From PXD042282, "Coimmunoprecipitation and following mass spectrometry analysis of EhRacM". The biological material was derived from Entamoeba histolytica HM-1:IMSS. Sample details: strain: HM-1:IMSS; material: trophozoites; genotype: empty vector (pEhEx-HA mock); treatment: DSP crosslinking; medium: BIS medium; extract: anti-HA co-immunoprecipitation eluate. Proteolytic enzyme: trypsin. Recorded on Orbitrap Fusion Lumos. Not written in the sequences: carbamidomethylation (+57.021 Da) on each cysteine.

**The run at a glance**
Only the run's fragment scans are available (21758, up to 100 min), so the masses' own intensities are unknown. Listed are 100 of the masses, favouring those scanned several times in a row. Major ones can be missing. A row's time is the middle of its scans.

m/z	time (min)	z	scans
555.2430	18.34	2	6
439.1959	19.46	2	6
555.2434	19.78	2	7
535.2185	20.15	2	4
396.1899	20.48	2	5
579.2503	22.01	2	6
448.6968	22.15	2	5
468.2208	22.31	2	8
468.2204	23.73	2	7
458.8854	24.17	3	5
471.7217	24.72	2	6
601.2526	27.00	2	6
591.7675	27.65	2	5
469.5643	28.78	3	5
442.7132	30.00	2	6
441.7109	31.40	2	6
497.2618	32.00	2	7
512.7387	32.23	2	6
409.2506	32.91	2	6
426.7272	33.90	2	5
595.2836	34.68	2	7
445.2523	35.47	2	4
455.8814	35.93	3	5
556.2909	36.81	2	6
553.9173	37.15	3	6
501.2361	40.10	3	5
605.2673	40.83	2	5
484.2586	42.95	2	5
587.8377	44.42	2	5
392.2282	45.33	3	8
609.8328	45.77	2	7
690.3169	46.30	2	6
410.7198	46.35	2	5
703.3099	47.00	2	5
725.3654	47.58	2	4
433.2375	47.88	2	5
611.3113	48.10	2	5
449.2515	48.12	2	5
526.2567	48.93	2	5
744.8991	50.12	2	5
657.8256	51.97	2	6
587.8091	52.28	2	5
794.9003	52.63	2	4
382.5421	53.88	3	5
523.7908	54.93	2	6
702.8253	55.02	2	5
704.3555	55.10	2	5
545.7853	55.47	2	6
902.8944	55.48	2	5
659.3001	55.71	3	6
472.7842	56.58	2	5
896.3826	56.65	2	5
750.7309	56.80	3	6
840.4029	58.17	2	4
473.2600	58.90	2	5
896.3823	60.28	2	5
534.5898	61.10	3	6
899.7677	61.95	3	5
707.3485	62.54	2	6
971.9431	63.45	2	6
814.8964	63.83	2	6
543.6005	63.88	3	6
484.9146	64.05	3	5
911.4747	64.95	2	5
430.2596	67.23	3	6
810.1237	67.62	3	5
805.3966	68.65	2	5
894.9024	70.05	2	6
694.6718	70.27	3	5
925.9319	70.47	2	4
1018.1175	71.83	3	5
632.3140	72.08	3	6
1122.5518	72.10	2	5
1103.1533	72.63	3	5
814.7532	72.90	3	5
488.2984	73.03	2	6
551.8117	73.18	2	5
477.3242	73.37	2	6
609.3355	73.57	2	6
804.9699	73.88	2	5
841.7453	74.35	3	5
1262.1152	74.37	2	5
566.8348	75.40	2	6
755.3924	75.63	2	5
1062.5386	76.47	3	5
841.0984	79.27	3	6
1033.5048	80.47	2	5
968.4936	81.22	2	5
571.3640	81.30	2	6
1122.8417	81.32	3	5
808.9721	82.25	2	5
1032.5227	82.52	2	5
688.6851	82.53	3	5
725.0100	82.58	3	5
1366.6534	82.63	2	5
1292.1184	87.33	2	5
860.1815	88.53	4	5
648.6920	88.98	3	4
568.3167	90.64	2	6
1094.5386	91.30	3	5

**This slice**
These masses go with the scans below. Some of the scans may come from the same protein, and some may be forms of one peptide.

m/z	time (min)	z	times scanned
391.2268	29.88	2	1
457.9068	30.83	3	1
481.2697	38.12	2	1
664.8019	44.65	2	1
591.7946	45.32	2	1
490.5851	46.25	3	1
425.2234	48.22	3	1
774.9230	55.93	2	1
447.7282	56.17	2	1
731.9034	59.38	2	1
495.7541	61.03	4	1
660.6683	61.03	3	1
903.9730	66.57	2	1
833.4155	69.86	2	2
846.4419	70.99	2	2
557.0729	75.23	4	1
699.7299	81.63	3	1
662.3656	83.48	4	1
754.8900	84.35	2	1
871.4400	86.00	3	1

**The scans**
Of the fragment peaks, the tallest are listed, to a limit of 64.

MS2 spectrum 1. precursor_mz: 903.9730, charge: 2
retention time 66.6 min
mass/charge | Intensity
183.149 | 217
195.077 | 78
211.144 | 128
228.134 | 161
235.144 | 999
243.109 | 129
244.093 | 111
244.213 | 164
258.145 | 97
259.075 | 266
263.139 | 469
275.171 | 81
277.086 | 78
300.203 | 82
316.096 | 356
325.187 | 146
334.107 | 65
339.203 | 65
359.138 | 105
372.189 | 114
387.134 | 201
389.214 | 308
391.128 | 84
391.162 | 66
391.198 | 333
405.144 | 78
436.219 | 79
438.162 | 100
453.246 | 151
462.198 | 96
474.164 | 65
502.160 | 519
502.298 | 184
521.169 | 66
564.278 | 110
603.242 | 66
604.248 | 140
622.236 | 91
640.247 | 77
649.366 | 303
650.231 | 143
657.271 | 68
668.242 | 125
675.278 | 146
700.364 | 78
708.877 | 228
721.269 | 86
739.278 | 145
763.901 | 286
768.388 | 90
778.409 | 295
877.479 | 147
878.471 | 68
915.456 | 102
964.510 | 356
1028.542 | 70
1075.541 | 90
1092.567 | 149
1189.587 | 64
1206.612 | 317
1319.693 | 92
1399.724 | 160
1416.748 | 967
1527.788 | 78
Suggested sequence: YVQPLNQSVEFLNQK
Reliability: 0.99
Source protein: AP-2 complex subunit alpha (EHI_153240, A0A8U0WPD3)
Fragment matches: [(275.171, "y2"), (389.214, "y3"), (502.298, "y4"), (649.366, "y5"), (778.409, "y6"), (877.479, "y7"), (964.510, "y8"), (1092.567, "y9"), (1206.612, "y10"), (1319.693, "y11"), (1416.748, "y12"), (708.877, "y12²⁺"), (263.139, "b2"), (391.198, "b3"), (258.145, "y2-NH3"), (372.189, "y3-NH3"), (1075.541, "y9-NH3"), (1189.587, "y10-NH3"), (1399.724, "y12-NH3"), (700.364, "y12-NH3²⁺"), (1527.788, "y13-NH3"), (763.901, "y13-H2O²⁺"), (235.144, "a2"), (183.149, "int(PL-CO)"), (211.144, "int(PL)"), (228.134, "int(VQ)"), (243.109, "int(NQ)"), (325.187, "int(VQP)"), (339.203, "int(QPL)"), (453.246, "int(QPLN)")]

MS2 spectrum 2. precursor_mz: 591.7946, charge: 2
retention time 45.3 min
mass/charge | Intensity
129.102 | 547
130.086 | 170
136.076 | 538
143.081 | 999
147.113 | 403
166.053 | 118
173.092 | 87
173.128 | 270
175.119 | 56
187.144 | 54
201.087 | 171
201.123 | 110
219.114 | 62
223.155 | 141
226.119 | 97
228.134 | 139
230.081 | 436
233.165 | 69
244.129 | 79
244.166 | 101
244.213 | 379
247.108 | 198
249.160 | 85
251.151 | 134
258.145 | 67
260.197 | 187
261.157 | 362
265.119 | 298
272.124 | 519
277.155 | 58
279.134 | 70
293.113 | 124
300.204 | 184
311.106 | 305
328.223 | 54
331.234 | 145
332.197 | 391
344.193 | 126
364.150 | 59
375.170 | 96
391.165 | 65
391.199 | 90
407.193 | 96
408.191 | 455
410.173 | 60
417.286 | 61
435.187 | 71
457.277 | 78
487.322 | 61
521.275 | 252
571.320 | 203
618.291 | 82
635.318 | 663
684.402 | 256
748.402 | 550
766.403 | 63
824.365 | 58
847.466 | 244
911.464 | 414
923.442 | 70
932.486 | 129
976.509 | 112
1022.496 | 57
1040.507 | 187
Suggested sequence: AAEYLNIM[+15.9949]NK
Reliability: 0.99
Source protein: AP-2 complex subunit alpha (EHI_153240, A0A8U0WPD3)
Fragment matches: [(147.113, "y1"), (261.157, "y2"), (408.191, "y3"), (521.275, "y4"), (635.318, "y5"), (748.402, "y6"), (911.464, "y7"), (1040.507, "y8"), (143.081, "b2"), (272.124, "b3"), (435.187, "b4"), (129.102, "y1-H2O"), (130.086, "y1-NH3"), (344.193, "y3-CH4SO"), (391.165, "y3-NH3"), (457.277, "y4-CH4SO"), (571.320, "y5-CH4SO"), (618.291, "y5-NH3"), (684.402, "y6-CH4SO"), (847.466, "y7-CH4SO"), (976.509, "y8-CH4SO"), (1022.496, "y8-H2O"), (244.129, "a3"), (407.193, "a4"), (173.092, "int(AE-CO)"), (201.087, "int(AE)"), (228.134, "int(LN)"), (249.160, "int(YL-CO)"), (265.119, "int(EY-CO)"), (277.155, "int(YL)"), (293.113, "int(EY)"), (364.150, "int(AEY)"), (375.170, "int(NIM[+15.9949])"), (391.199, "int(YLN)"), (136.076, "imm Y")]

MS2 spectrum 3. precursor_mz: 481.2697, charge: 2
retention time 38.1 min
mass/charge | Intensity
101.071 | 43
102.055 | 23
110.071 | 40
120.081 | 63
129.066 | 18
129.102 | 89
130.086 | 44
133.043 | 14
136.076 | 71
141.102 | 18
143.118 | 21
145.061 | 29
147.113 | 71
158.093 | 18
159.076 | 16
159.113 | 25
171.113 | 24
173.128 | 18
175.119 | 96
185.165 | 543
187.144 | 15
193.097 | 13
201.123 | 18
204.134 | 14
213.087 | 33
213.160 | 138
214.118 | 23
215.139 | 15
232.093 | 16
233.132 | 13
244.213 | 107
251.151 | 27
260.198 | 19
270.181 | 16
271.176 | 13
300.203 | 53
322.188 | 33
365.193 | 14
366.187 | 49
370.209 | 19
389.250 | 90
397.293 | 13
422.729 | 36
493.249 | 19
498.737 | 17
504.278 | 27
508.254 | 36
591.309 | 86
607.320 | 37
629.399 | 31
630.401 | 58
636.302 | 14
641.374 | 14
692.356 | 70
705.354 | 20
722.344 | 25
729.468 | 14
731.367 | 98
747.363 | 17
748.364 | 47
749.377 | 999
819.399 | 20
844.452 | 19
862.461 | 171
Suggested sequence: VLGTSDTLR
Reliability: 0.99
Source protein: AP-2 complex subunit alpha (EHI_153240, A0A8U0WPD3)
Fragment matches: [(175.119, "y1"), (389.250, "y3"), (504.278, "y4"), (591.309, "y5"), (692.356, "y6"), (749.377, "y7"), (862.461, "y8"), (213.160, "b2"), (270.181, "b3"), (158.093, "y1-NH3"), (271.176, "y2-NH3"), (731.367, "y7-H2O"), (366.187, "y7-H2O²⁺"), (844.452, "y8-H2O"), (422.729, "y8-H2O²⁺"), (185.165, "a2"), (143.118, "int(LG-CO)"), (159.076, "int(GT)"), (171.113, "int(LG)"), (187.144, "int(TL-CO)"), (215.139, "int(TL)")]

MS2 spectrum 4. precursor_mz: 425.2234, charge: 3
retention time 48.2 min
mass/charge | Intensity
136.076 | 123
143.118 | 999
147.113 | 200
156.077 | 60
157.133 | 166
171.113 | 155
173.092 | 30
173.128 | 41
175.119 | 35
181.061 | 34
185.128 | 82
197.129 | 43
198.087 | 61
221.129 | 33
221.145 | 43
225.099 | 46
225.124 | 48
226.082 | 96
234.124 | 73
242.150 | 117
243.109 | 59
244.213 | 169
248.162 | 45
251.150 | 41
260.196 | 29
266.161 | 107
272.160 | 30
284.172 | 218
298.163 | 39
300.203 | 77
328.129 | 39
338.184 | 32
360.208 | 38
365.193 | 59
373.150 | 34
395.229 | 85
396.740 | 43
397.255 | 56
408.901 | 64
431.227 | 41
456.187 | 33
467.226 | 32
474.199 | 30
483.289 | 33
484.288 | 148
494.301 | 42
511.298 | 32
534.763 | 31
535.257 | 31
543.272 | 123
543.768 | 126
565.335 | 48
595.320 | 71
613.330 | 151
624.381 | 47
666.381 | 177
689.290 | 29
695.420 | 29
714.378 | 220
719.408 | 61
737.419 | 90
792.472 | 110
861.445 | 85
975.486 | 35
Suggested sequence: GLQNFTESIHK
Reliability: 0.99
Source protein: AP-2 complex subunit alpha (EHI_153240, A0A8U0WPD3)
Fragment matches: [(147.113, "y1"), (284.172, "y2"), (397.255, "y3"), (484.288, "y4"), (613.330, "y5"), (714.378, "y6"), (861.445, "y7"), (431.227, "y7²⁺"), (975.486, "y8"), (171.113, "b2"), (266.161, "y2-H2O"), (595.320, "y5-H2O"), (298.163, "y5-H2O²⁺"), (543.272, "y9-H2O²⁺"), (543.768, "y9-NH3²⁺"), (143.118, "a2"), (242.150, "int(LQ)"), (243.109, "int(QN)"), (251.150, "int(IH)"), (338.184, "int(SIH)"), (467.226, "int(ESIH)")]
Another precursor seems to contribute: LATAVFTK, charge 2, m/z 425.76; its peaks: b2 185.128, y2 248.162, y3 395.229, y5 565.335, y6 666.381, y7 737.419

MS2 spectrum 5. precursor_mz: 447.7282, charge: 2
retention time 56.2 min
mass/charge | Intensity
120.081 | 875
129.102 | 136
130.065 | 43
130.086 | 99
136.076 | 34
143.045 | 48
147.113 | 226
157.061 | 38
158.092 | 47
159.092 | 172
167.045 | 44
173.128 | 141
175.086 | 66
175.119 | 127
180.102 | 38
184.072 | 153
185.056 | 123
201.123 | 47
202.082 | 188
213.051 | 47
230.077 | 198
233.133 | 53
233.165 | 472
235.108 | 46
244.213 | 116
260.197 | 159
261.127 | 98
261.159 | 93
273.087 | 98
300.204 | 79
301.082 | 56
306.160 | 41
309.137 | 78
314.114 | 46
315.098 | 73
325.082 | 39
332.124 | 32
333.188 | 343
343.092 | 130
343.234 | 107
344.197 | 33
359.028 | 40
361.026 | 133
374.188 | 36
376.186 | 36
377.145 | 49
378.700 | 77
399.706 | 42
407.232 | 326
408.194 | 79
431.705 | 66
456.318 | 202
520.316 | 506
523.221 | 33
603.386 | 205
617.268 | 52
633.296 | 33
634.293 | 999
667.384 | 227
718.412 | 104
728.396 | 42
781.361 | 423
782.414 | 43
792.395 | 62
Suggested sequence: IFWDSAR
Reliability: 0.55
Source protein: AP-2 complex subunit alpha (EHI_153240, A0A8U0WPD3), if the peptide is right
Fragment matches: [(175.119, "y1"), (333.188, "y3"), (634.293, "y5"), (781.361, "y6"), (261.159, "b2"), (158.092, "y1-NH3"), (617.268, "y5-NH3"), (309.137, "y5-NH3²⁺"), (233.165, "a2"), (120.081, "imm F"), (159.092, "imm W")]

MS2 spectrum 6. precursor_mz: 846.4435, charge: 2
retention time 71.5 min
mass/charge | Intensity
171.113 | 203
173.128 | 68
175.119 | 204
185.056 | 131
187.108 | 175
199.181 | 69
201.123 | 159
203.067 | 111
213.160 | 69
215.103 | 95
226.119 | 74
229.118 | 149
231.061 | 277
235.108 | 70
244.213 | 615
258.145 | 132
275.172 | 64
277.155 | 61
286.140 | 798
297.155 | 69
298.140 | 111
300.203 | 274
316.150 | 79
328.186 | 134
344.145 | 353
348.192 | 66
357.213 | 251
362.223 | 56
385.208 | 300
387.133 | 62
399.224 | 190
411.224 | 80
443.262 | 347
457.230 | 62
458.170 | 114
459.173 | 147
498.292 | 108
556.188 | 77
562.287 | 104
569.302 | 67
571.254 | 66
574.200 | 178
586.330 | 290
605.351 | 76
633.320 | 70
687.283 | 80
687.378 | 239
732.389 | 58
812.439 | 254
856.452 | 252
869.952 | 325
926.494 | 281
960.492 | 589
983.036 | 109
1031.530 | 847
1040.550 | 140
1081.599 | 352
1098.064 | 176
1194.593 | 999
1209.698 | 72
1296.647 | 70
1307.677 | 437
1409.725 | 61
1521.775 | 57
Suggested sequence: AVDVLYALCTPQSVR
Reliability: 0.99
Source protein: AP-2 complex subunit alpha (EHI_153240, A0A8U0WPD3)
Fragment matches: [(175.119, "y1"), (586.330, "y5"), (687.378, "y6"), (960.492, "y8"), (1031.530, "y9"), (1194.593, "y10"), (1307.677, "y11"), (1521.775, "y13"), (171.113, "b2"), (286.140, "b3"), (385.208, "b4"), (498.292, "b5"), (732.389, "b7"), (569.302, "y5-NH3"), (258.145, "a3"), (357.213, "a4"), (187.108, "int(SV)"), (213.160, "int(VL)"), (215.103, "int(VD)"), (226.119, "int(PQ)"), (235.108, "int(YA)"), (277.155, "int(LY)"), (328.186, "int(DVL)"), (348.192, "int(LYA)")]

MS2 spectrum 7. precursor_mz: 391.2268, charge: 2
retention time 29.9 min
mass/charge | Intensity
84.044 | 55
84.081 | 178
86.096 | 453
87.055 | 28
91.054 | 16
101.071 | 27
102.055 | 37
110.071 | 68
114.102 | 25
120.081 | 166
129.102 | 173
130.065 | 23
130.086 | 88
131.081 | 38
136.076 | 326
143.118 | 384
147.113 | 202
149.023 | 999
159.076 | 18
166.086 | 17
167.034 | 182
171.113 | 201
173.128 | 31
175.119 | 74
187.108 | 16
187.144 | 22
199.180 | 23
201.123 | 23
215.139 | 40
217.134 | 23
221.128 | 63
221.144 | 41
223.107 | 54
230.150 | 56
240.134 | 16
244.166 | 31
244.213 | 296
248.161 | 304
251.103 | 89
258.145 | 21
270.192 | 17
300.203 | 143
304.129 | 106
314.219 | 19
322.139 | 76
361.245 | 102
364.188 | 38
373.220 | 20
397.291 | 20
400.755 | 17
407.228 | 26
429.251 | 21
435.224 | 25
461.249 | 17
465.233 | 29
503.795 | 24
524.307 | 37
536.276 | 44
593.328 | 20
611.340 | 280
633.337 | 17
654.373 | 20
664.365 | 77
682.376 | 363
Suggested sequence: VASYITK
Reliability: 0.99
Source protein: AP-2 complex subunit alpha (EHI_153240, A0A8U0WPD3)
Fragment matches: [(147.113, "y1"), (248.161, "y2"), (361.245, "y3"), (524.307, "y4"), (611.340, "y5"), (682.376, "y6"), (171.113, "b2"), (258.145, "b3"), (129.102, "y1-H2O"), (130.086, "y1-NH3"), (593.328, "y5-H2O"), (664.365, "y6-H2O"), (240.134, "b3-H2O"), (143.118, "a2"), (230.150, "a3"), (131.081, "int(AS-CO)"), (159.076, "int(AS)"), (187.144, "int(IT-CO)"), (215.139, "int(IT)"), (223.107, "int(SY-CO)"), (251.103, "int(SY)"), (304.129, "int(ASY-H2O)"), (322.139, "int(ASY)"), (364.188, "int(SYI)"), (435.224, "int(ASYI)"), (465.233, "int(SYIT)"), (84.081, "imm K-NH3"), (86.096, "imm L/I"), (136.076, "imm Y")]

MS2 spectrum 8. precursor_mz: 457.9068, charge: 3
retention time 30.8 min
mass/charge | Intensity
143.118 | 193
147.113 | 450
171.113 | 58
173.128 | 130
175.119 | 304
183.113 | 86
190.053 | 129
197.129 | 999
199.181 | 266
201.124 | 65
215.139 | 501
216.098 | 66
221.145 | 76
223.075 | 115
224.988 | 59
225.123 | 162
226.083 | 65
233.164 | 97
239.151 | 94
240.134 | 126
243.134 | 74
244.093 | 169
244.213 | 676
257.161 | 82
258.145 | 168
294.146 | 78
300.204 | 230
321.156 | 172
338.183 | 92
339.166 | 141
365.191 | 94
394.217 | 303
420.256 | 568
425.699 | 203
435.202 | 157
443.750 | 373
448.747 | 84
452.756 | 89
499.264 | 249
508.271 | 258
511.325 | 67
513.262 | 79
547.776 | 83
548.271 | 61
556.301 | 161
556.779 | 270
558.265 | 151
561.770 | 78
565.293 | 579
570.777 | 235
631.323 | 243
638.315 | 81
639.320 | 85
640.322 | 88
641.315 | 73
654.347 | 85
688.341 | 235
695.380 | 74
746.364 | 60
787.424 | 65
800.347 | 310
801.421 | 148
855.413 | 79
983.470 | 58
Suggested sequence: ELNEVRPVCQK
Reliability: 0.99
Source protein: AP-2 complex subunit alpha (EHI_153240, A0A8U0WPD3)
Fragment matches: [(147.113, "y1"), (435.202, "y3"), (631.323, "y5"), (787.424, "y6"), (394.217, "y6²⁺"), (443.750, "y7²⁺"), (508.271, "y8²⁺"), (565.293, "y9²⁺"), (243.134, "b2"), (257.161, "y2-H2O"), (258.145, "y2-NH3"), (499.264, "y8-H2O²⁺"), (556.779, "y9-NH3²⁺"), (225.123, "b2-H2O"), (339.166, "b3-H2O"), (215.139, "a2"), (513.262, "int(RPVC)")]

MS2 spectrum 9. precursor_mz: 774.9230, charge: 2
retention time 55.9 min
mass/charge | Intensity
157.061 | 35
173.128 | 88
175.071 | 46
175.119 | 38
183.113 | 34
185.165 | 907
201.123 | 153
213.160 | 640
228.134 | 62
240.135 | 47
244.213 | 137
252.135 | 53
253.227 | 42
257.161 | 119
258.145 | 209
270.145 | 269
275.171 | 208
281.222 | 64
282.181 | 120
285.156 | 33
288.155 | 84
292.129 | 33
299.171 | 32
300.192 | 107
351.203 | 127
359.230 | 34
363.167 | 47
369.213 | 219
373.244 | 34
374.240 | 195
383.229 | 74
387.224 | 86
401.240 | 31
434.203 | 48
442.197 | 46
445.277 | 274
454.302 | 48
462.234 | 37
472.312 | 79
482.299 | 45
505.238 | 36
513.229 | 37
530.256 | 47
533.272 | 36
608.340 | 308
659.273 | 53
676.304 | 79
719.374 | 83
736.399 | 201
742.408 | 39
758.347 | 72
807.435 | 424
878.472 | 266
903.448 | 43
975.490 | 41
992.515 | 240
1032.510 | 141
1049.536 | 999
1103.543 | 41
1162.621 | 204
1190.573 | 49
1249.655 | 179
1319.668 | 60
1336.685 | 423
Suggested sequence: VLSSLGNAAQYAVQK
Reliability: 0.99
Source protein: AP-2 complex subunit alpha (EHI_153240, A0A8U0WPD3)
Fragment matches: [(275.171, "y2"), (374.240, "y3"), (445.277, "y4"), (608.340, "y5"), (736.399, "y6"), (807.435, "y7"), (878.472, "y8"), (992.515, "y9"), (1049.536, "y10"), (1162.621, "y11"), (1249.655, "y12"), (1336.685, "y13"), (213.160, "b2"), (300.192, "b3"), (387.224, "b4"), (742.408, "b8"), (257.161, "y2-H2O"), (258.145, "y2-NH3"), (719.374, "y6-NH3"), (975.490, "y9-NH3"), (1032.510, "y10-NH3"), (1319.668, "y13-NH3"), (282.181, "b3-H2O"), (369.213, "b4-H2O"), (482.299, "b5-H2O"), (185.165, "a2"), (359.230, "a4"), (157.061, "int(SS-H2O)"), (173.128, "int(LS-CO)"), (175.071, "int(SS)"), (183.113, "int(LS-H2O)"), (201.123, "int(LS)"), (228.134, "int(VQ)"), (270.145, "int(LSS-H2O)"), (285.156, "int(LGN)"), (288.155, "int(LSS)"), (292.129, "int(QY)"), (299.171, "int(AVQ)"), (363.167, "int(AQY)"), (401.240, "int(LSSL)"), (434.203, "int(AAQY)"), (462.234, "int(QYAV)")]

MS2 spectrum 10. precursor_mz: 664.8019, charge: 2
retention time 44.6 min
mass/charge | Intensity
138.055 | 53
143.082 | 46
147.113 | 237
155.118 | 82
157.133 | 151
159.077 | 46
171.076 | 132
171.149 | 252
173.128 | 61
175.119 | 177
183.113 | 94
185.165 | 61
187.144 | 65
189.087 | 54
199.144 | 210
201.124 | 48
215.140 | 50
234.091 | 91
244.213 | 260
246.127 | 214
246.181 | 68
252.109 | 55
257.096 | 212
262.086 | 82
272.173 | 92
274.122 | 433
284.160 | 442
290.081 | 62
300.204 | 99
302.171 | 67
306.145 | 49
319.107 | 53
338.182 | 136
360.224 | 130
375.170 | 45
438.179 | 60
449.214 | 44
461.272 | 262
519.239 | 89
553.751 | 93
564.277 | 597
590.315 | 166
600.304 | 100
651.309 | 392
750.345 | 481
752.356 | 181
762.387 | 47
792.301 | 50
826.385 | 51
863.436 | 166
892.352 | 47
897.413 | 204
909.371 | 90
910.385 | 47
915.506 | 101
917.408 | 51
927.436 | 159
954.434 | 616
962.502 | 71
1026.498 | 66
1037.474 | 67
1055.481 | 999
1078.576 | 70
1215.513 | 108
Suggested sequence: LCTGFCETNVK
Reliability: 0.99
Source protein: AP-2 complex subunit alpha (EHI_153240, A0A8U0WPD3)
Fragment matches: [(147.113, "y1"), (246.181, "y2"), (360.224, "y3"), (461.272, "y4"), (590.315, "y5"), (750.345, "y6"), (897.413, "y7"), (449.214, "y7²⁺"), (954.434, "y8"), (1055.481, "y9"), (1215.513, "y10"), (274.122, "b2"), (375.170, "b3"), (1037.474, "y9-H2O"), (519.239, "y9-H2O²⁺"), (246.127, "a2"), (159.077, "int(TG)"), (234.091, "int(CT-CO)"), (262.086, "int(CT)"), (290.081, "int(CE)"), (306.145, "int(TGF)"), (319.107, "int(CTG)")]

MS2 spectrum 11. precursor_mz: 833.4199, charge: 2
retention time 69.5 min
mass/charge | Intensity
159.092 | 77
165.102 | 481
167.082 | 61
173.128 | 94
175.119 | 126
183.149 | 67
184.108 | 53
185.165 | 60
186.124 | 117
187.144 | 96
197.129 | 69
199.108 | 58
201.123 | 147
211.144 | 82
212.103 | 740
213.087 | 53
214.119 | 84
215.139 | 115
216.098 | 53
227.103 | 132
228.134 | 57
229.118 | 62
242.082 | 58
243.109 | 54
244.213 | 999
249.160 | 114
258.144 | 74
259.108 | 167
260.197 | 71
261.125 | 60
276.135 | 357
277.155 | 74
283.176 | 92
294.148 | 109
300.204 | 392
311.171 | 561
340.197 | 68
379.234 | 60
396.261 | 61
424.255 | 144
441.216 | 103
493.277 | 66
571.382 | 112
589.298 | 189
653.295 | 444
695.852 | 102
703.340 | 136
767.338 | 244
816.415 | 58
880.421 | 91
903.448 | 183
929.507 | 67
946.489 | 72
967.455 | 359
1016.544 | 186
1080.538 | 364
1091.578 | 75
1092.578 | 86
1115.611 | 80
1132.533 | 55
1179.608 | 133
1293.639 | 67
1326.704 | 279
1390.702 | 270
Suggested sequence: FQPNVLSINPDFM[+15.9949]K
Reliability: 0.99
Source protein: AP-2 complex subunit alpha (EHI_153240, A0A8U0WPD3)
Fragment matches: [(294.148, "y2"), (441.216, "y3"), (653.295, "y5"), (767.338, "y6"), (880.421, "y7"), (967.455, "y8"), (1080.538, "y9"), (1179.608, "y10"), (1293.639, "y11"), (1390.702, "y12"), (695.852, "y12²⁺"), (276.135, "b2"), (589.298, "y5-CH4SO"), (703.340, "y6-CH4SO"), (1016.544, "y9-CH4SO"), (1115.611, "y10-CH4SO"), (1326.704, "y12-CH4SO"), (259.108, "b2-NH3"), (1092.578, "b10-H2O"), (311.171, "int(PNV)"), (424.255, "int(PNVL)")]

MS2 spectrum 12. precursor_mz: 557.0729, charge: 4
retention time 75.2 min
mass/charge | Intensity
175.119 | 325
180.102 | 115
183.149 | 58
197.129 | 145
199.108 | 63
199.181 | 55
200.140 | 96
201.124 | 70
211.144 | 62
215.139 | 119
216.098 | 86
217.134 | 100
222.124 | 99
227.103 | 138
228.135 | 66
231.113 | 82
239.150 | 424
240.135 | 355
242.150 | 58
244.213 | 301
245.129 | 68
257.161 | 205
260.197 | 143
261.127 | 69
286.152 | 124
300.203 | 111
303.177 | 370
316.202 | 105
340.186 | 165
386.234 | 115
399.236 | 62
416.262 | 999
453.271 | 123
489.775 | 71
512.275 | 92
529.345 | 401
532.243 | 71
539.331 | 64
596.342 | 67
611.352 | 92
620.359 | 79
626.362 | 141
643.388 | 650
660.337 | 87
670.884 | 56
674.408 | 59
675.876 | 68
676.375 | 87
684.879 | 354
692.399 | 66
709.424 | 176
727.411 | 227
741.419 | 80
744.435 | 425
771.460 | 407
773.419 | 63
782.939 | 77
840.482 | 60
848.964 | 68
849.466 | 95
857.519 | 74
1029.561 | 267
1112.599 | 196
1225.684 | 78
Suggested sequence: KQPELLKPFGTELTNILQR
Reliability: 0.99
Source protein: AP-2 complex subunit alpha (EHI_153240, A0A8U0WPD3)
Fragment matches: [(175.119, "y1"), (303.177, "y2"), (416.262, "y3"), (529.345, "y4"), (643.388, "y5"), (744.435, "y6"), (857.519, "y7"), (257.161, "b2"), (596.342, "b5"), (709.424, "b6"), (620.359, "b11²⁺"), (684.879, "b12²⁺"), (741.419, "b13²⁺"), (848.964, "b15²⁺"), (286.152, "y2-NH3"), (399.236, "y3-NH3"), (626.362, "y5-NH3"), (727.411, "y6-NH3"), (239.150, "b2-H2O"), (240.135, "b2-NH3"), (692.399, "b6-NH3"), (611.352, "b11-H2O²⁺"), (675.876, "b12-H2O²⁺"), (782.939, "b14-H2O²⁺"), (197.129, "int(LT-H2O)"), (199.108, "int(PE-CO)"), (200.140, "int(NI-CO)"), (215.139, "int(LT)"), (216.098, "int(TN)"), (217.134, "int(PF-CO)"), (227.103, "int(PE)"), (228.135, "int(NI)"), (242.150, "int(LQ)"), (245.129, "int(PF)"), (340.186, "int(PEL)"), (453.271, "int(PELL)"), (532.243, "int(PFGTE)"), (676.375, "b12-H2O²⁺ isotope"), (849.466, "b15²⁺ isotope")]

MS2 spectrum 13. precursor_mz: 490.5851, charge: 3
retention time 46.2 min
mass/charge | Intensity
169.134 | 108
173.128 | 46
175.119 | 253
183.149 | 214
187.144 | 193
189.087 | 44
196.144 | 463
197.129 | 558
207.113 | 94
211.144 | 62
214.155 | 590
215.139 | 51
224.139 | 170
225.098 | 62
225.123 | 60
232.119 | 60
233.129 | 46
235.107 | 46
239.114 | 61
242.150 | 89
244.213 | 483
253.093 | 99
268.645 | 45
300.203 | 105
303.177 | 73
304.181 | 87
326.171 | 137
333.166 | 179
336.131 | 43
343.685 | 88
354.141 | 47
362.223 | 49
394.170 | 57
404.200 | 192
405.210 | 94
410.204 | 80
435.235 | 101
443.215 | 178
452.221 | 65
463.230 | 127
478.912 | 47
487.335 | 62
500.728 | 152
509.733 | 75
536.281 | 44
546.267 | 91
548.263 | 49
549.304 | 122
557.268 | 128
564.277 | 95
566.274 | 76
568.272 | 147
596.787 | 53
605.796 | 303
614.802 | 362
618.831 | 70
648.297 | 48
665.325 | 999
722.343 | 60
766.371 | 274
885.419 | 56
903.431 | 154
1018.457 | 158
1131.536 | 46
Suggested sequence: QLPLDHTPYTER
Reliability: 0.99
Source protein: AP-2 complex subunit alpha (EHI_153240, A0A8U0WPD3)
Fragment matches: [(175.119, "y1"), (405.210, "y3"), (568.272, "y4"), (665.325, "y5"), (333.166, "y5²⁺"), (766.371, "y6"), (903.431, "y7"), (452.221, "y7²⁺"), (1018.457, "y8"), (509.733, "y8²⁺"), (1131.536, "y9"), (566.274, "y9²⁺"), (614.802, "y10²⁺"), (410.204, "y10³⁺"), (242.150, "b2"), (648.297, "y5-NH3"), (885.419, "y7-H2O"), (443.215, "y7-H2O²⁺"), (500.728, "y8-H2O²⁺"), (557.268, "y9-H2O²⁺"), (605.796, "y10-H2O²⁺"), (224.139, "b2-H2O"), (225.123, "b2-NH3"), (549.304, "b5-H2O"), (343.685, "b6-H2O²⁺"), (214.155, "a2"), (183.149, "int(LP-CO)"), (211.144, "int(LP)"), (225.098, "int(DH-CO)"), (239.114, "int(HT)"), (253.093, "int(DH)"), (326.171, "int(PLD)"), (336.131, "int(DHT-H2O)"), (354.141, "int(DHT)"), (463.230, "int(PLDH)"), (564.277, "int(PLDHT)")]

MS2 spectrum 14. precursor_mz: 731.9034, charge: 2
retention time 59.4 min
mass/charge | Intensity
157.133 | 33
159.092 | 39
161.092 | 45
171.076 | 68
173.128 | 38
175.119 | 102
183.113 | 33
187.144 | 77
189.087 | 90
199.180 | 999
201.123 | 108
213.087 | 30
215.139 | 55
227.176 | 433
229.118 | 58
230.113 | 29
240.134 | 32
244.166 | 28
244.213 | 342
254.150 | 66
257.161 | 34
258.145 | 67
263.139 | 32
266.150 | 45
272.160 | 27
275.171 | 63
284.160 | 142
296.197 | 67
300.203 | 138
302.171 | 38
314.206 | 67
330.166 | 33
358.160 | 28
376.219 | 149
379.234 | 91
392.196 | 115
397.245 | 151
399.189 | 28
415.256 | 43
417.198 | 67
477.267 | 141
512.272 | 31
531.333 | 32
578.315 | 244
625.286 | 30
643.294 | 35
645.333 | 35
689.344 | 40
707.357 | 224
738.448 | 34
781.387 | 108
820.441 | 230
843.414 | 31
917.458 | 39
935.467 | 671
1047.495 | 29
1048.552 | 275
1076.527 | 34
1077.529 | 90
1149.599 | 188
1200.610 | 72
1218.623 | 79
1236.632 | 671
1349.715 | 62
Suggested sequence: LLSTIDLETTTQK
Reliability: 0.99
Source protein: AP-2 complex subunit alpha (EHI_153240, A0A8U0WPD3)
Fragment matches: [(275.171, "y2"), (376.219, "y3"), (477.267, "y4"), (578.315, "y5"), (707.357, "y6"), (820.441, "y7"), (935.467, "y8"), (1048.552, "y9"), (1149.599, "y10"), (1236.632, "y11"), (1349.715, "y12"), (227.176, "b2"), (314.206, "b3"), (415.256, "b4"), (257.161, "y2-H2O"), (258.145, "y2-NH3"), (689.344, "y6-H2O"), (917.458, "y8-H2O"), (1218.623, "y11-H2O"), (296.197, "b3-H2O"), (397.245, "b4-H2O"), (199.180, "a2"), (161.092, "int(ST-CO)"), (171.076, "int(ST-H2O)"), (173.128, "int(LS-CO)"), (183.113, "int(LS-H2O)"), (187.144, "int(TI-CO)"), (189.087, "int(ST)"), (201.123, "int(LS)"), (215.139, "int(TI)"), (229.118, "int(ID)"), (230.113, "int(TQ)"), (284.160, "int(LST-H2O)"), (302.171, "int(LST)"), (330.166, "int(TID)"), (358.160, "int(DLE)"), (417.198, "int(STID)")]

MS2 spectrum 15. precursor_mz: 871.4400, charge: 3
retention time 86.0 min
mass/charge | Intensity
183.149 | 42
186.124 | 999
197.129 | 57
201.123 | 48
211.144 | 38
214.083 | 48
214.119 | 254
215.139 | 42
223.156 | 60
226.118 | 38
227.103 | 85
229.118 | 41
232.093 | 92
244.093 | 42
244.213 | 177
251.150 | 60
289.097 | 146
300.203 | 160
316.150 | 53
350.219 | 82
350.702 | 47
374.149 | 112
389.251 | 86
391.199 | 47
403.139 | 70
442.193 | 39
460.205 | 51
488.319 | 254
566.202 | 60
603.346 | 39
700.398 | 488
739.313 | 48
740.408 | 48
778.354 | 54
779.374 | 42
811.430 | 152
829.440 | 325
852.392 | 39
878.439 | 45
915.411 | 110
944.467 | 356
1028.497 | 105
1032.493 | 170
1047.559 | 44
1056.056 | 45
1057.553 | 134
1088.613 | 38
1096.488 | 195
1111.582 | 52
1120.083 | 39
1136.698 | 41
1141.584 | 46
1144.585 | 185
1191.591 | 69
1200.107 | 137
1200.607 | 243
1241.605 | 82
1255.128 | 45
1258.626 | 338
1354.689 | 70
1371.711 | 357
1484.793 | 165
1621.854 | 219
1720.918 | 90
Suggested sequence: NVCQNYLVHILNSLDEPDVTIR
Reliability: 0.99
Source protein: AP-2 complex subunit alpha (EHI_153240, A0A8U0WPD3)
Fragment matches: [(389.251, "y3"), (488.319, "y4"), (603.346, "y5"), (700.398, "y6"), (350.702, "y6²⁺"), (829.440, "y7"), (944.467, "y8"), (1057.553, "y9"), (1144.585, "y10"), (1258.626, "y11"), (1371.711, "y12"), (1484.793, "y13"), (1621.854, "y14"), (811.430, "y14²⁺"), (1720.918, "y15"), (1056.056, "y18²⁺"), (1120.083, "y19²⁺"), (1200.107, "y20²⁺"), (214.119, "b2"), (374.149, "b3"), (1241.605, "b10"), (1354.689, "b11"), (1111.582, "y19-NH3²⁺"), (1191.591, "y20-NH3²⁺"), (186.124, "a2"), (197.129, "int(TI-H2O)"), (201.123, "int(SL)"), (215.139, "int(TI)"), (223.156, "int(HI-CO)"), (227.103, "int(EP)"), (229.118, "int(LD)"), (251.150, "int(HI)"), (289.097, "int(CQ)"), (316.150, "int(SLD)"), (350.219, "int(LVH)"), (391.199, "int(NYL)"), (403.139, "int(CQN)"), (566.202, "int(CQNY)"), (1200.607, "y20²⁺ isotope")]

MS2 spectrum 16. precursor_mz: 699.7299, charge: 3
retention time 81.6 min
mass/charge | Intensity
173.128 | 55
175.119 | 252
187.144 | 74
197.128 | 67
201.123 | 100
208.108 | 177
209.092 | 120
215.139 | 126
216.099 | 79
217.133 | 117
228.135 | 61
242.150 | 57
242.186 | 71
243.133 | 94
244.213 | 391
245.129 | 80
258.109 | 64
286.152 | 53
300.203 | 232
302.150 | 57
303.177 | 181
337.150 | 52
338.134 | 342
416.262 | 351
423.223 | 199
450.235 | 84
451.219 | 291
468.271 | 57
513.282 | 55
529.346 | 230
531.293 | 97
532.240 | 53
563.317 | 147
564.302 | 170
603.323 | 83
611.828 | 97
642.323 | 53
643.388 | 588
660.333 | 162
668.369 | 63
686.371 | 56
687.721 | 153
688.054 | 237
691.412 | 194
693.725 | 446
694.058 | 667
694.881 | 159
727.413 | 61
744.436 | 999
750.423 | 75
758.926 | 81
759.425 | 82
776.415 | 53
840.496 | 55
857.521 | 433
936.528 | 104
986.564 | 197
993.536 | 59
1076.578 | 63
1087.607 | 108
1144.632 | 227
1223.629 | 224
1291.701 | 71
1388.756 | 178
Relative to scan 12, this peptide measures about 128.09 Da lighter. Recurring here: that scan's y1, y2, y3, y4, y5, y6 and y7.
Suggested sequence: QPELLKPFGTELTNILQR
Reliability: 0.99
Source protein: AP-2 complex subunit alpha (EHI_153240, A0A8U0WPD3)
Fragment matches: [(175.119, "y1"), (303.177, "y2"), (416.262, "y3"), (529.346, "y4"), (643.388, "y5"), (744.436, "y6"), (857.521, "y7"), (986.564, "y8"), (1087.607, "y9"), (1144.632, "y10"), (1291.701, "y11"), (1388.756, "y12"), (694.881, "y12²⁺"), (758.926, "y13²⁺"), (936.528, "y16²⁺"), (286.152, "y2-NH3"), (727.413, "y6-NH3"), (840.496, "y7-NH3"), (686.371, "y12-NH3²⁺"), (208.108, "b2-H2O"), (209.092, "b2-NH3"), (337.150, "b3-H2O"), (338.134, "b3-NH3"), (450.235, "b4-H2O"), (451.219, "b4-NH3"), (563.317, "b5-H2O"), (564.302, "b5-NH3"), (691.412, "b6-H2O"), (468.271, "b8-H2O²⁺"), (993.536, "b9-NH3"), (1223.629, "b11-NH3"), (611.828, "b11-H2O²⁺"), (668.369, "b12-H2O²⁺"), (693.725, "prec-H2O³⁺"), (694.058, "prec-NH3³⁺"), (187.144, "int(LT-CO)"), (197.128, "int(LT-H2O)"), (215.139, "int(LT)"), (216.099, "int(TN)"), (217.133, "int(PF-CO)"), (228.135, "int(NI)"), (242.150, "int(LQ)"), (242.186, "int(LK)"), (243.133, "int(EL)"), (245.129, "int(PF)"), (302.150, "int(PFG)"), (532.240, "int(PFGTE)"), (759.425, "y13²⁺ isotope")]

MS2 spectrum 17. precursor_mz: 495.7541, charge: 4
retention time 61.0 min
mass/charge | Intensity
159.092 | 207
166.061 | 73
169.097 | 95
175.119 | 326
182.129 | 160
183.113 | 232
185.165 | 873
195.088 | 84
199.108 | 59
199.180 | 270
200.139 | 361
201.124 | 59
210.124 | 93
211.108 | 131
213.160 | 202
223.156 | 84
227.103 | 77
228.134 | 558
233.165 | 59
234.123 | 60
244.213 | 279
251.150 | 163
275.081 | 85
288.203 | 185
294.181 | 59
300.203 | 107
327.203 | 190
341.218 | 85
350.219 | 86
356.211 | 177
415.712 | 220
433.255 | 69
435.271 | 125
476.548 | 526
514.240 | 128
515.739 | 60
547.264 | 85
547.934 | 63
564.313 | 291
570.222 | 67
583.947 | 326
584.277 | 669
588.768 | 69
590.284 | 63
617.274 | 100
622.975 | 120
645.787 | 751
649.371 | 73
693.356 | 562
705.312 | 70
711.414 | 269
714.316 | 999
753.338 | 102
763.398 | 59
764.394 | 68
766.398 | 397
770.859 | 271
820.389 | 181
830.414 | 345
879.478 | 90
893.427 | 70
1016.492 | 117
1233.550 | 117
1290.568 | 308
Suggested sequence: IVQVLHGGCWHEEFLR
Reliability: 0.99
Source protein: AP-2 complex subunit alpha (EHI_153240, A0A8U0WPD3)
Fragment matches: [(175.119, "y1"), (288.203, "y2"), (435.271, "y3"), (564.313, "y4"), (693.356, "y5"), (830.414, "y6"), (415.712, "y6²⁺"), (1016.492, "y7"), (588.768, "y8²⁺"), (1233.550, "y9"), (617.274, "y9²⁺"), (1290.568, "y10"), (645.787, "y10²⁺"), (714.316, "y11²⁺"), (476.548, "y11³⁺"), (770.859, "y12²⁺"), (514.240, "y12³⁺"), (820.389, "y13²⁺"), (547.264, "y13³⁺"), (622.975, "y15³⁺"), (213.160, "b2"), (341.218, "b3"), (705.312, "y11-H2O²⁺"), (185.165, "a2"), (195.088, "int(HG)"), (200.139, "int(VQ-CO)"), (223.156, "int(LH-CO)"), (228.134, "int(VQ)"), (251.150, "int(LH)"), (275.081, "int(GGC)"), (327.203, "int(VQV)"), (350.219, "int(VLH)"), (159.092, "imm W")]

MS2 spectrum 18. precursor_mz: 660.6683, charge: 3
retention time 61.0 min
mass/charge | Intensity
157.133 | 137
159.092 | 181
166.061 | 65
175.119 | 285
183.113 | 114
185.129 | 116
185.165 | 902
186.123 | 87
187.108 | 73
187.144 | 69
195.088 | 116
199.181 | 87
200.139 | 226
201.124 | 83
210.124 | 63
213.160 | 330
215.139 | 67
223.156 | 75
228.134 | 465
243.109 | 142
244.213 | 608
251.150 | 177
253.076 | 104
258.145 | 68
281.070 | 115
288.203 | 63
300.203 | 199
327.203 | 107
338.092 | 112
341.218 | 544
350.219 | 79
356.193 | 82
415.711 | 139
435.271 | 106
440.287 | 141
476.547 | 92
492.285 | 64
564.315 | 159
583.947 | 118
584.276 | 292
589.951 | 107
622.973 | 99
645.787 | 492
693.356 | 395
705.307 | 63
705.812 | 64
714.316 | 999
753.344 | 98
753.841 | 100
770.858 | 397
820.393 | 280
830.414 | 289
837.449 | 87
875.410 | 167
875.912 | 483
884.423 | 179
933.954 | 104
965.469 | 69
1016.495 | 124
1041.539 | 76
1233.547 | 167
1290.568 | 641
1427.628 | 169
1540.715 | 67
The same neutral mass as scan 17, in a different charge state and at about the same time. Shared peaks include scan 17's y7, y9, y10, y10²⁺, y11²⁺, y12²⁺, y13²⁺ and y15³⁺.
Suggested sequence: IVQVLHGGCWHEEFLR
Reliability: 0.99
Source protein: AP-2 complex subunit alpha (EHI_153240, A0A8U0WPD3)
Fragment matches: [(175.119, "y1"), (288.203, "y2"), (435.271, "y3"), (564.315, "y4"), (693.356, "y5"), (830.414, "y6"), (415.711, "y6²⁺"), (1016.495, "y7"), (1233.547, "y9"), (1290.568, "y10"), (645.787, "y10²⁺"), (1427.628, "y11"), (714.316, "y11²⁺"), (1540.715, "y12"), (770.858, "y12²⁺"), (820.393, "y13²⁺"), (884.423, "y14²⁺"), (589.951, "y14³⁺"), (933.954, "y15²⁺"), (622.973, "y15³⁺"), (213.160, "b2"), (341.218, "b3"), (440.287, "b4"), (705.307, "y11-H2O²⁺"), (875.410, "y14-H2O²⁺"), (875.912, "y14-NH3²⁺"), (185.165, "a2"), (195.088, "int(HG)"), (200.139, "int(VQ-CO)"), (223.156, "int(LH-CO)"), (228.134, "int(VQ)"), (251.150, "int(LH)"), (327.203, "int(VQV)"), (350.219, "int(VLH)"), (159.092, "imm W"), (705.812, "y11-H2O²⁺ isotope")]

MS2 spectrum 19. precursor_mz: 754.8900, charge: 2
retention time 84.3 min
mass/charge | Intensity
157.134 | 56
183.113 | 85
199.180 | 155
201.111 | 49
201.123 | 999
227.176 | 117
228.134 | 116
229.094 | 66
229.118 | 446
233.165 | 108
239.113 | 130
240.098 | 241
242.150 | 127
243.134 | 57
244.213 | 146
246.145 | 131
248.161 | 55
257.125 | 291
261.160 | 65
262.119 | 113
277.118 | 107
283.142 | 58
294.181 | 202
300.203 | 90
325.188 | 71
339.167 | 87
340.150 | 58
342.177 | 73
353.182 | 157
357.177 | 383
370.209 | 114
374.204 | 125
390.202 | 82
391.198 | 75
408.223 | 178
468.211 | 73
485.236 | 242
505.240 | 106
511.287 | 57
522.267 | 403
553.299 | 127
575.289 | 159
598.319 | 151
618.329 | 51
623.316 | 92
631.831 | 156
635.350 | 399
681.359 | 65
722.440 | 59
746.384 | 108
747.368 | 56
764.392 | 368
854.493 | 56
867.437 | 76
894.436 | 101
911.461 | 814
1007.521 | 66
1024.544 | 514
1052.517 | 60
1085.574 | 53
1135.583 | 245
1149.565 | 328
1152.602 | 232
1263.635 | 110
Suggested sequence: DLQQLFELNNFK
Reliability: 0.99
Source protein: AP-2 complex subunit alpha (EHI_153240, A0A8U0WPD3)
Fragment matches: [(294.181, "y2"), (408.223, "y3"), (522.267, "y4"), (635.350, "y5"), (764.392, "y6"), (911.461, "y7"), (1024.544, "y8"), (1152.602, "y9"), (229.118, "b2"), (357.177, "b3"), (485.236, "b4"), (598.319, "b5"), (391.198, "y3-NH3"), (505.240, "y4-NH3"), (618.329, "y5-NH3"), (747.368, "y6-NH3"), (894.436, "y7-NH3"), (1007.521, "y8-NH3"), (1135.583, "y9-NH3"), (1263.635, "y10-NH3"), (631.831, "y10-H2O²⁺"), (339.167, "b3-H2O"), (340.150, "b3-NH3"), (468.211, "b4-NH3"), (201.123, "a2"), (746.384, "prec-NH3²⁺"), (228.134, "int(LN)"), (229.094, "int(NN)"), (233.165, "int(LF-CO)"), (242.150, "int(LQ)"), (243.134, "int(EL)"), (257.125, "int(QQ)"), (261.160, "int(LF)"), (262.119, "int(NF)"), (277.118, "int(FE)"), (342.177, "int(LNN)"), (370.209, "int(LQQ)"), (390.202, "int(LFE)")]

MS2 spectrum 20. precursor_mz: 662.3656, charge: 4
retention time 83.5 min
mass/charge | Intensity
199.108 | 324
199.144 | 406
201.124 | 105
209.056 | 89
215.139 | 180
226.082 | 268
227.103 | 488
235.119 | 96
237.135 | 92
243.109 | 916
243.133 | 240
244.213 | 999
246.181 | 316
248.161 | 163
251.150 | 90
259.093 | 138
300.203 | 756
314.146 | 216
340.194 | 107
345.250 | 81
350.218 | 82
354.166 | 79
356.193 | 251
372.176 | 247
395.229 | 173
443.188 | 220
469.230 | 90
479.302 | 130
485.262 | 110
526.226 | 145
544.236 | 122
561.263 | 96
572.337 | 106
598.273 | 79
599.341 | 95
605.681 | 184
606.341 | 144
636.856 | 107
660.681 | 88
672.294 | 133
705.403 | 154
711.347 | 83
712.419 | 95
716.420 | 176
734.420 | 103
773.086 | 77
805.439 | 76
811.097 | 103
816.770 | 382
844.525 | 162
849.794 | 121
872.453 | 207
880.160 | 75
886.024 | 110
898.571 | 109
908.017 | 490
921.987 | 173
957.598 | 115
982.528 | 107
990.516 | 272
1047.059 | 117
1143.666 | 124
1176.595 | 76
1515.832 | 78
Suggested sequence: VVNQLLHVLENDEGELKEELVVK
Reliability: 0.99
Source protein: AP-2 complex subunit alpha (EHI_153240, A0A8U0WPD3)
Fragment matches: [(246.181, "y2"), (345.250, "y3"), (716.420, "y6"), (957.598, "y8"), (479.302, "y8²⁺"), (1143.666, "y10"), (572.337, "y10²⁺"), (636.856, "y11²⁺"), (872.453, "y15²⁺"), (921.987, "y16²⁺"), (990.516, "y17²⁺"), (660.681, "y17³⁺"), (1047.059, "y18²⁺"), (816.770, "y21³⁺"), (849.794, "y22³⁺"), (199.144, "b2"), (350.218, "int(LHV)"), (354.166, "int(EEL-H2O)"), (356.193, "int(NQL)"), (372.176, "int(EEL)")]

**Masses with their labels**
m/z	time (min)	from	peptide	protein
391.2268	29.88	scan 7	VASYITK	AP-2 complex subunit alpha (A0A8U0WPD3)
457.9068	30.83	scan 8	ELNEVRPVCQK	AP-2 complex subunit alpha (A0A8U0WPD3)
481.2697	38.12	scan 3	VLGTSDTLR	AP-2 complex subunit alpha (A0A8U0WPD3)
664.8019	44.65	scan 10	LCTGFCETNVK	AP-2 complex subunit alpha (A0A8U0WPD3)
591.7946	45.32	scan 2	AAEYLNIM[+15.9949]NK	AP-2 complex subunit alpha (A0A8U0WPD3)
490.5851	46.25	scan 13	QLPLDHTPYTER	AP-2 complex subunit alpha (A0A8U0WPD3)
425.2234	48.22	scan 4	GLQNFTESIHK	AP-2 complex subunit alpha (A0A8U0WPD3)
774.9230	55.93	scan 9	VLSSLGNAAQYAVQK	AP-2 complex subunit alpha (A0A8U0WPD3)
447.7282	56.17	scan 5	IFWDSAR (uncertain)	AP-2 complex subunit alpha (A0A8U0WPD3), if the peptide is right
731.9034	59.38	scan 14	LLSTIDLETTTQK	AP-2 complex subunit alpha (A0A8U0WPD3)
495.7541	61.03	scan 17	IVQVLHGGCWHEEFLR	AP-2 complex subunit alpha (A0A8U0WPD3)
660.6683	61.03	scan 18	IVQVLHGGCWHEEFLR	AP-2 complex subunit alpha (A0A8U0WPD3)
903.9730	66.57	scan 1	YVQPLNQSVEFLNQK	AP-2 complex subunit alpha (A0A8U0WPD3)
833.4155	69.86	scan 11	FQPNVLSINPDFM[+15.9949]K	AP-2 complex subunit alpha (A0A8U0WPD3)
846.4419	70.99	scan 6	AVDVLYALCTPQSVR	AP-2 complex subunit alpha (A0A8U0WPD3)
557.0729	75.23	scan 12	KQPELLKPFGTELTNILQR	AP-2 complex subunit alpha (A0A8U0WPD3)
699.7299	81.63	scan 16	QPELLKPFGTELTNILQR	AP-2 complex subunit alpha (A0A8U0WPD3)
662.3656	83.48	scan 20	VVNQLLHVLENDEGELKEELVVK	AP-2 complex subunit alpha (A0A8U0WPD3)
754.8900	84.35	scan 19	DLQQLFELNNFK	AP-2 complex subunit alpha (A0A8U0WPD3)
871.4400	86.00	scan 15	NVCQNYLVHILNSLDEPDVTIR	AP-2 complex subunit alpha (A0A8U0WPD3)

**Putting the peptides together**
- Scans 1, 2, 3, 4, 6, 7, 8, 9, 10, 11, 12, 13, 14, 15, 16, 17, 18, 19 and 20: 18 peptides of AP-2 complex subunit alpha (EHI_153240, A0A8U0WPD3). These scans cover residues 10-20, 151-161, 174-187, 215-233, 260-272, 281-289, 356-377, 380-394, 396-418, 456-486, 506-512, 535-545, 562-571, 656-667, 805-819 and 839-850 of its 908 residues. Scan 5 may belong here too.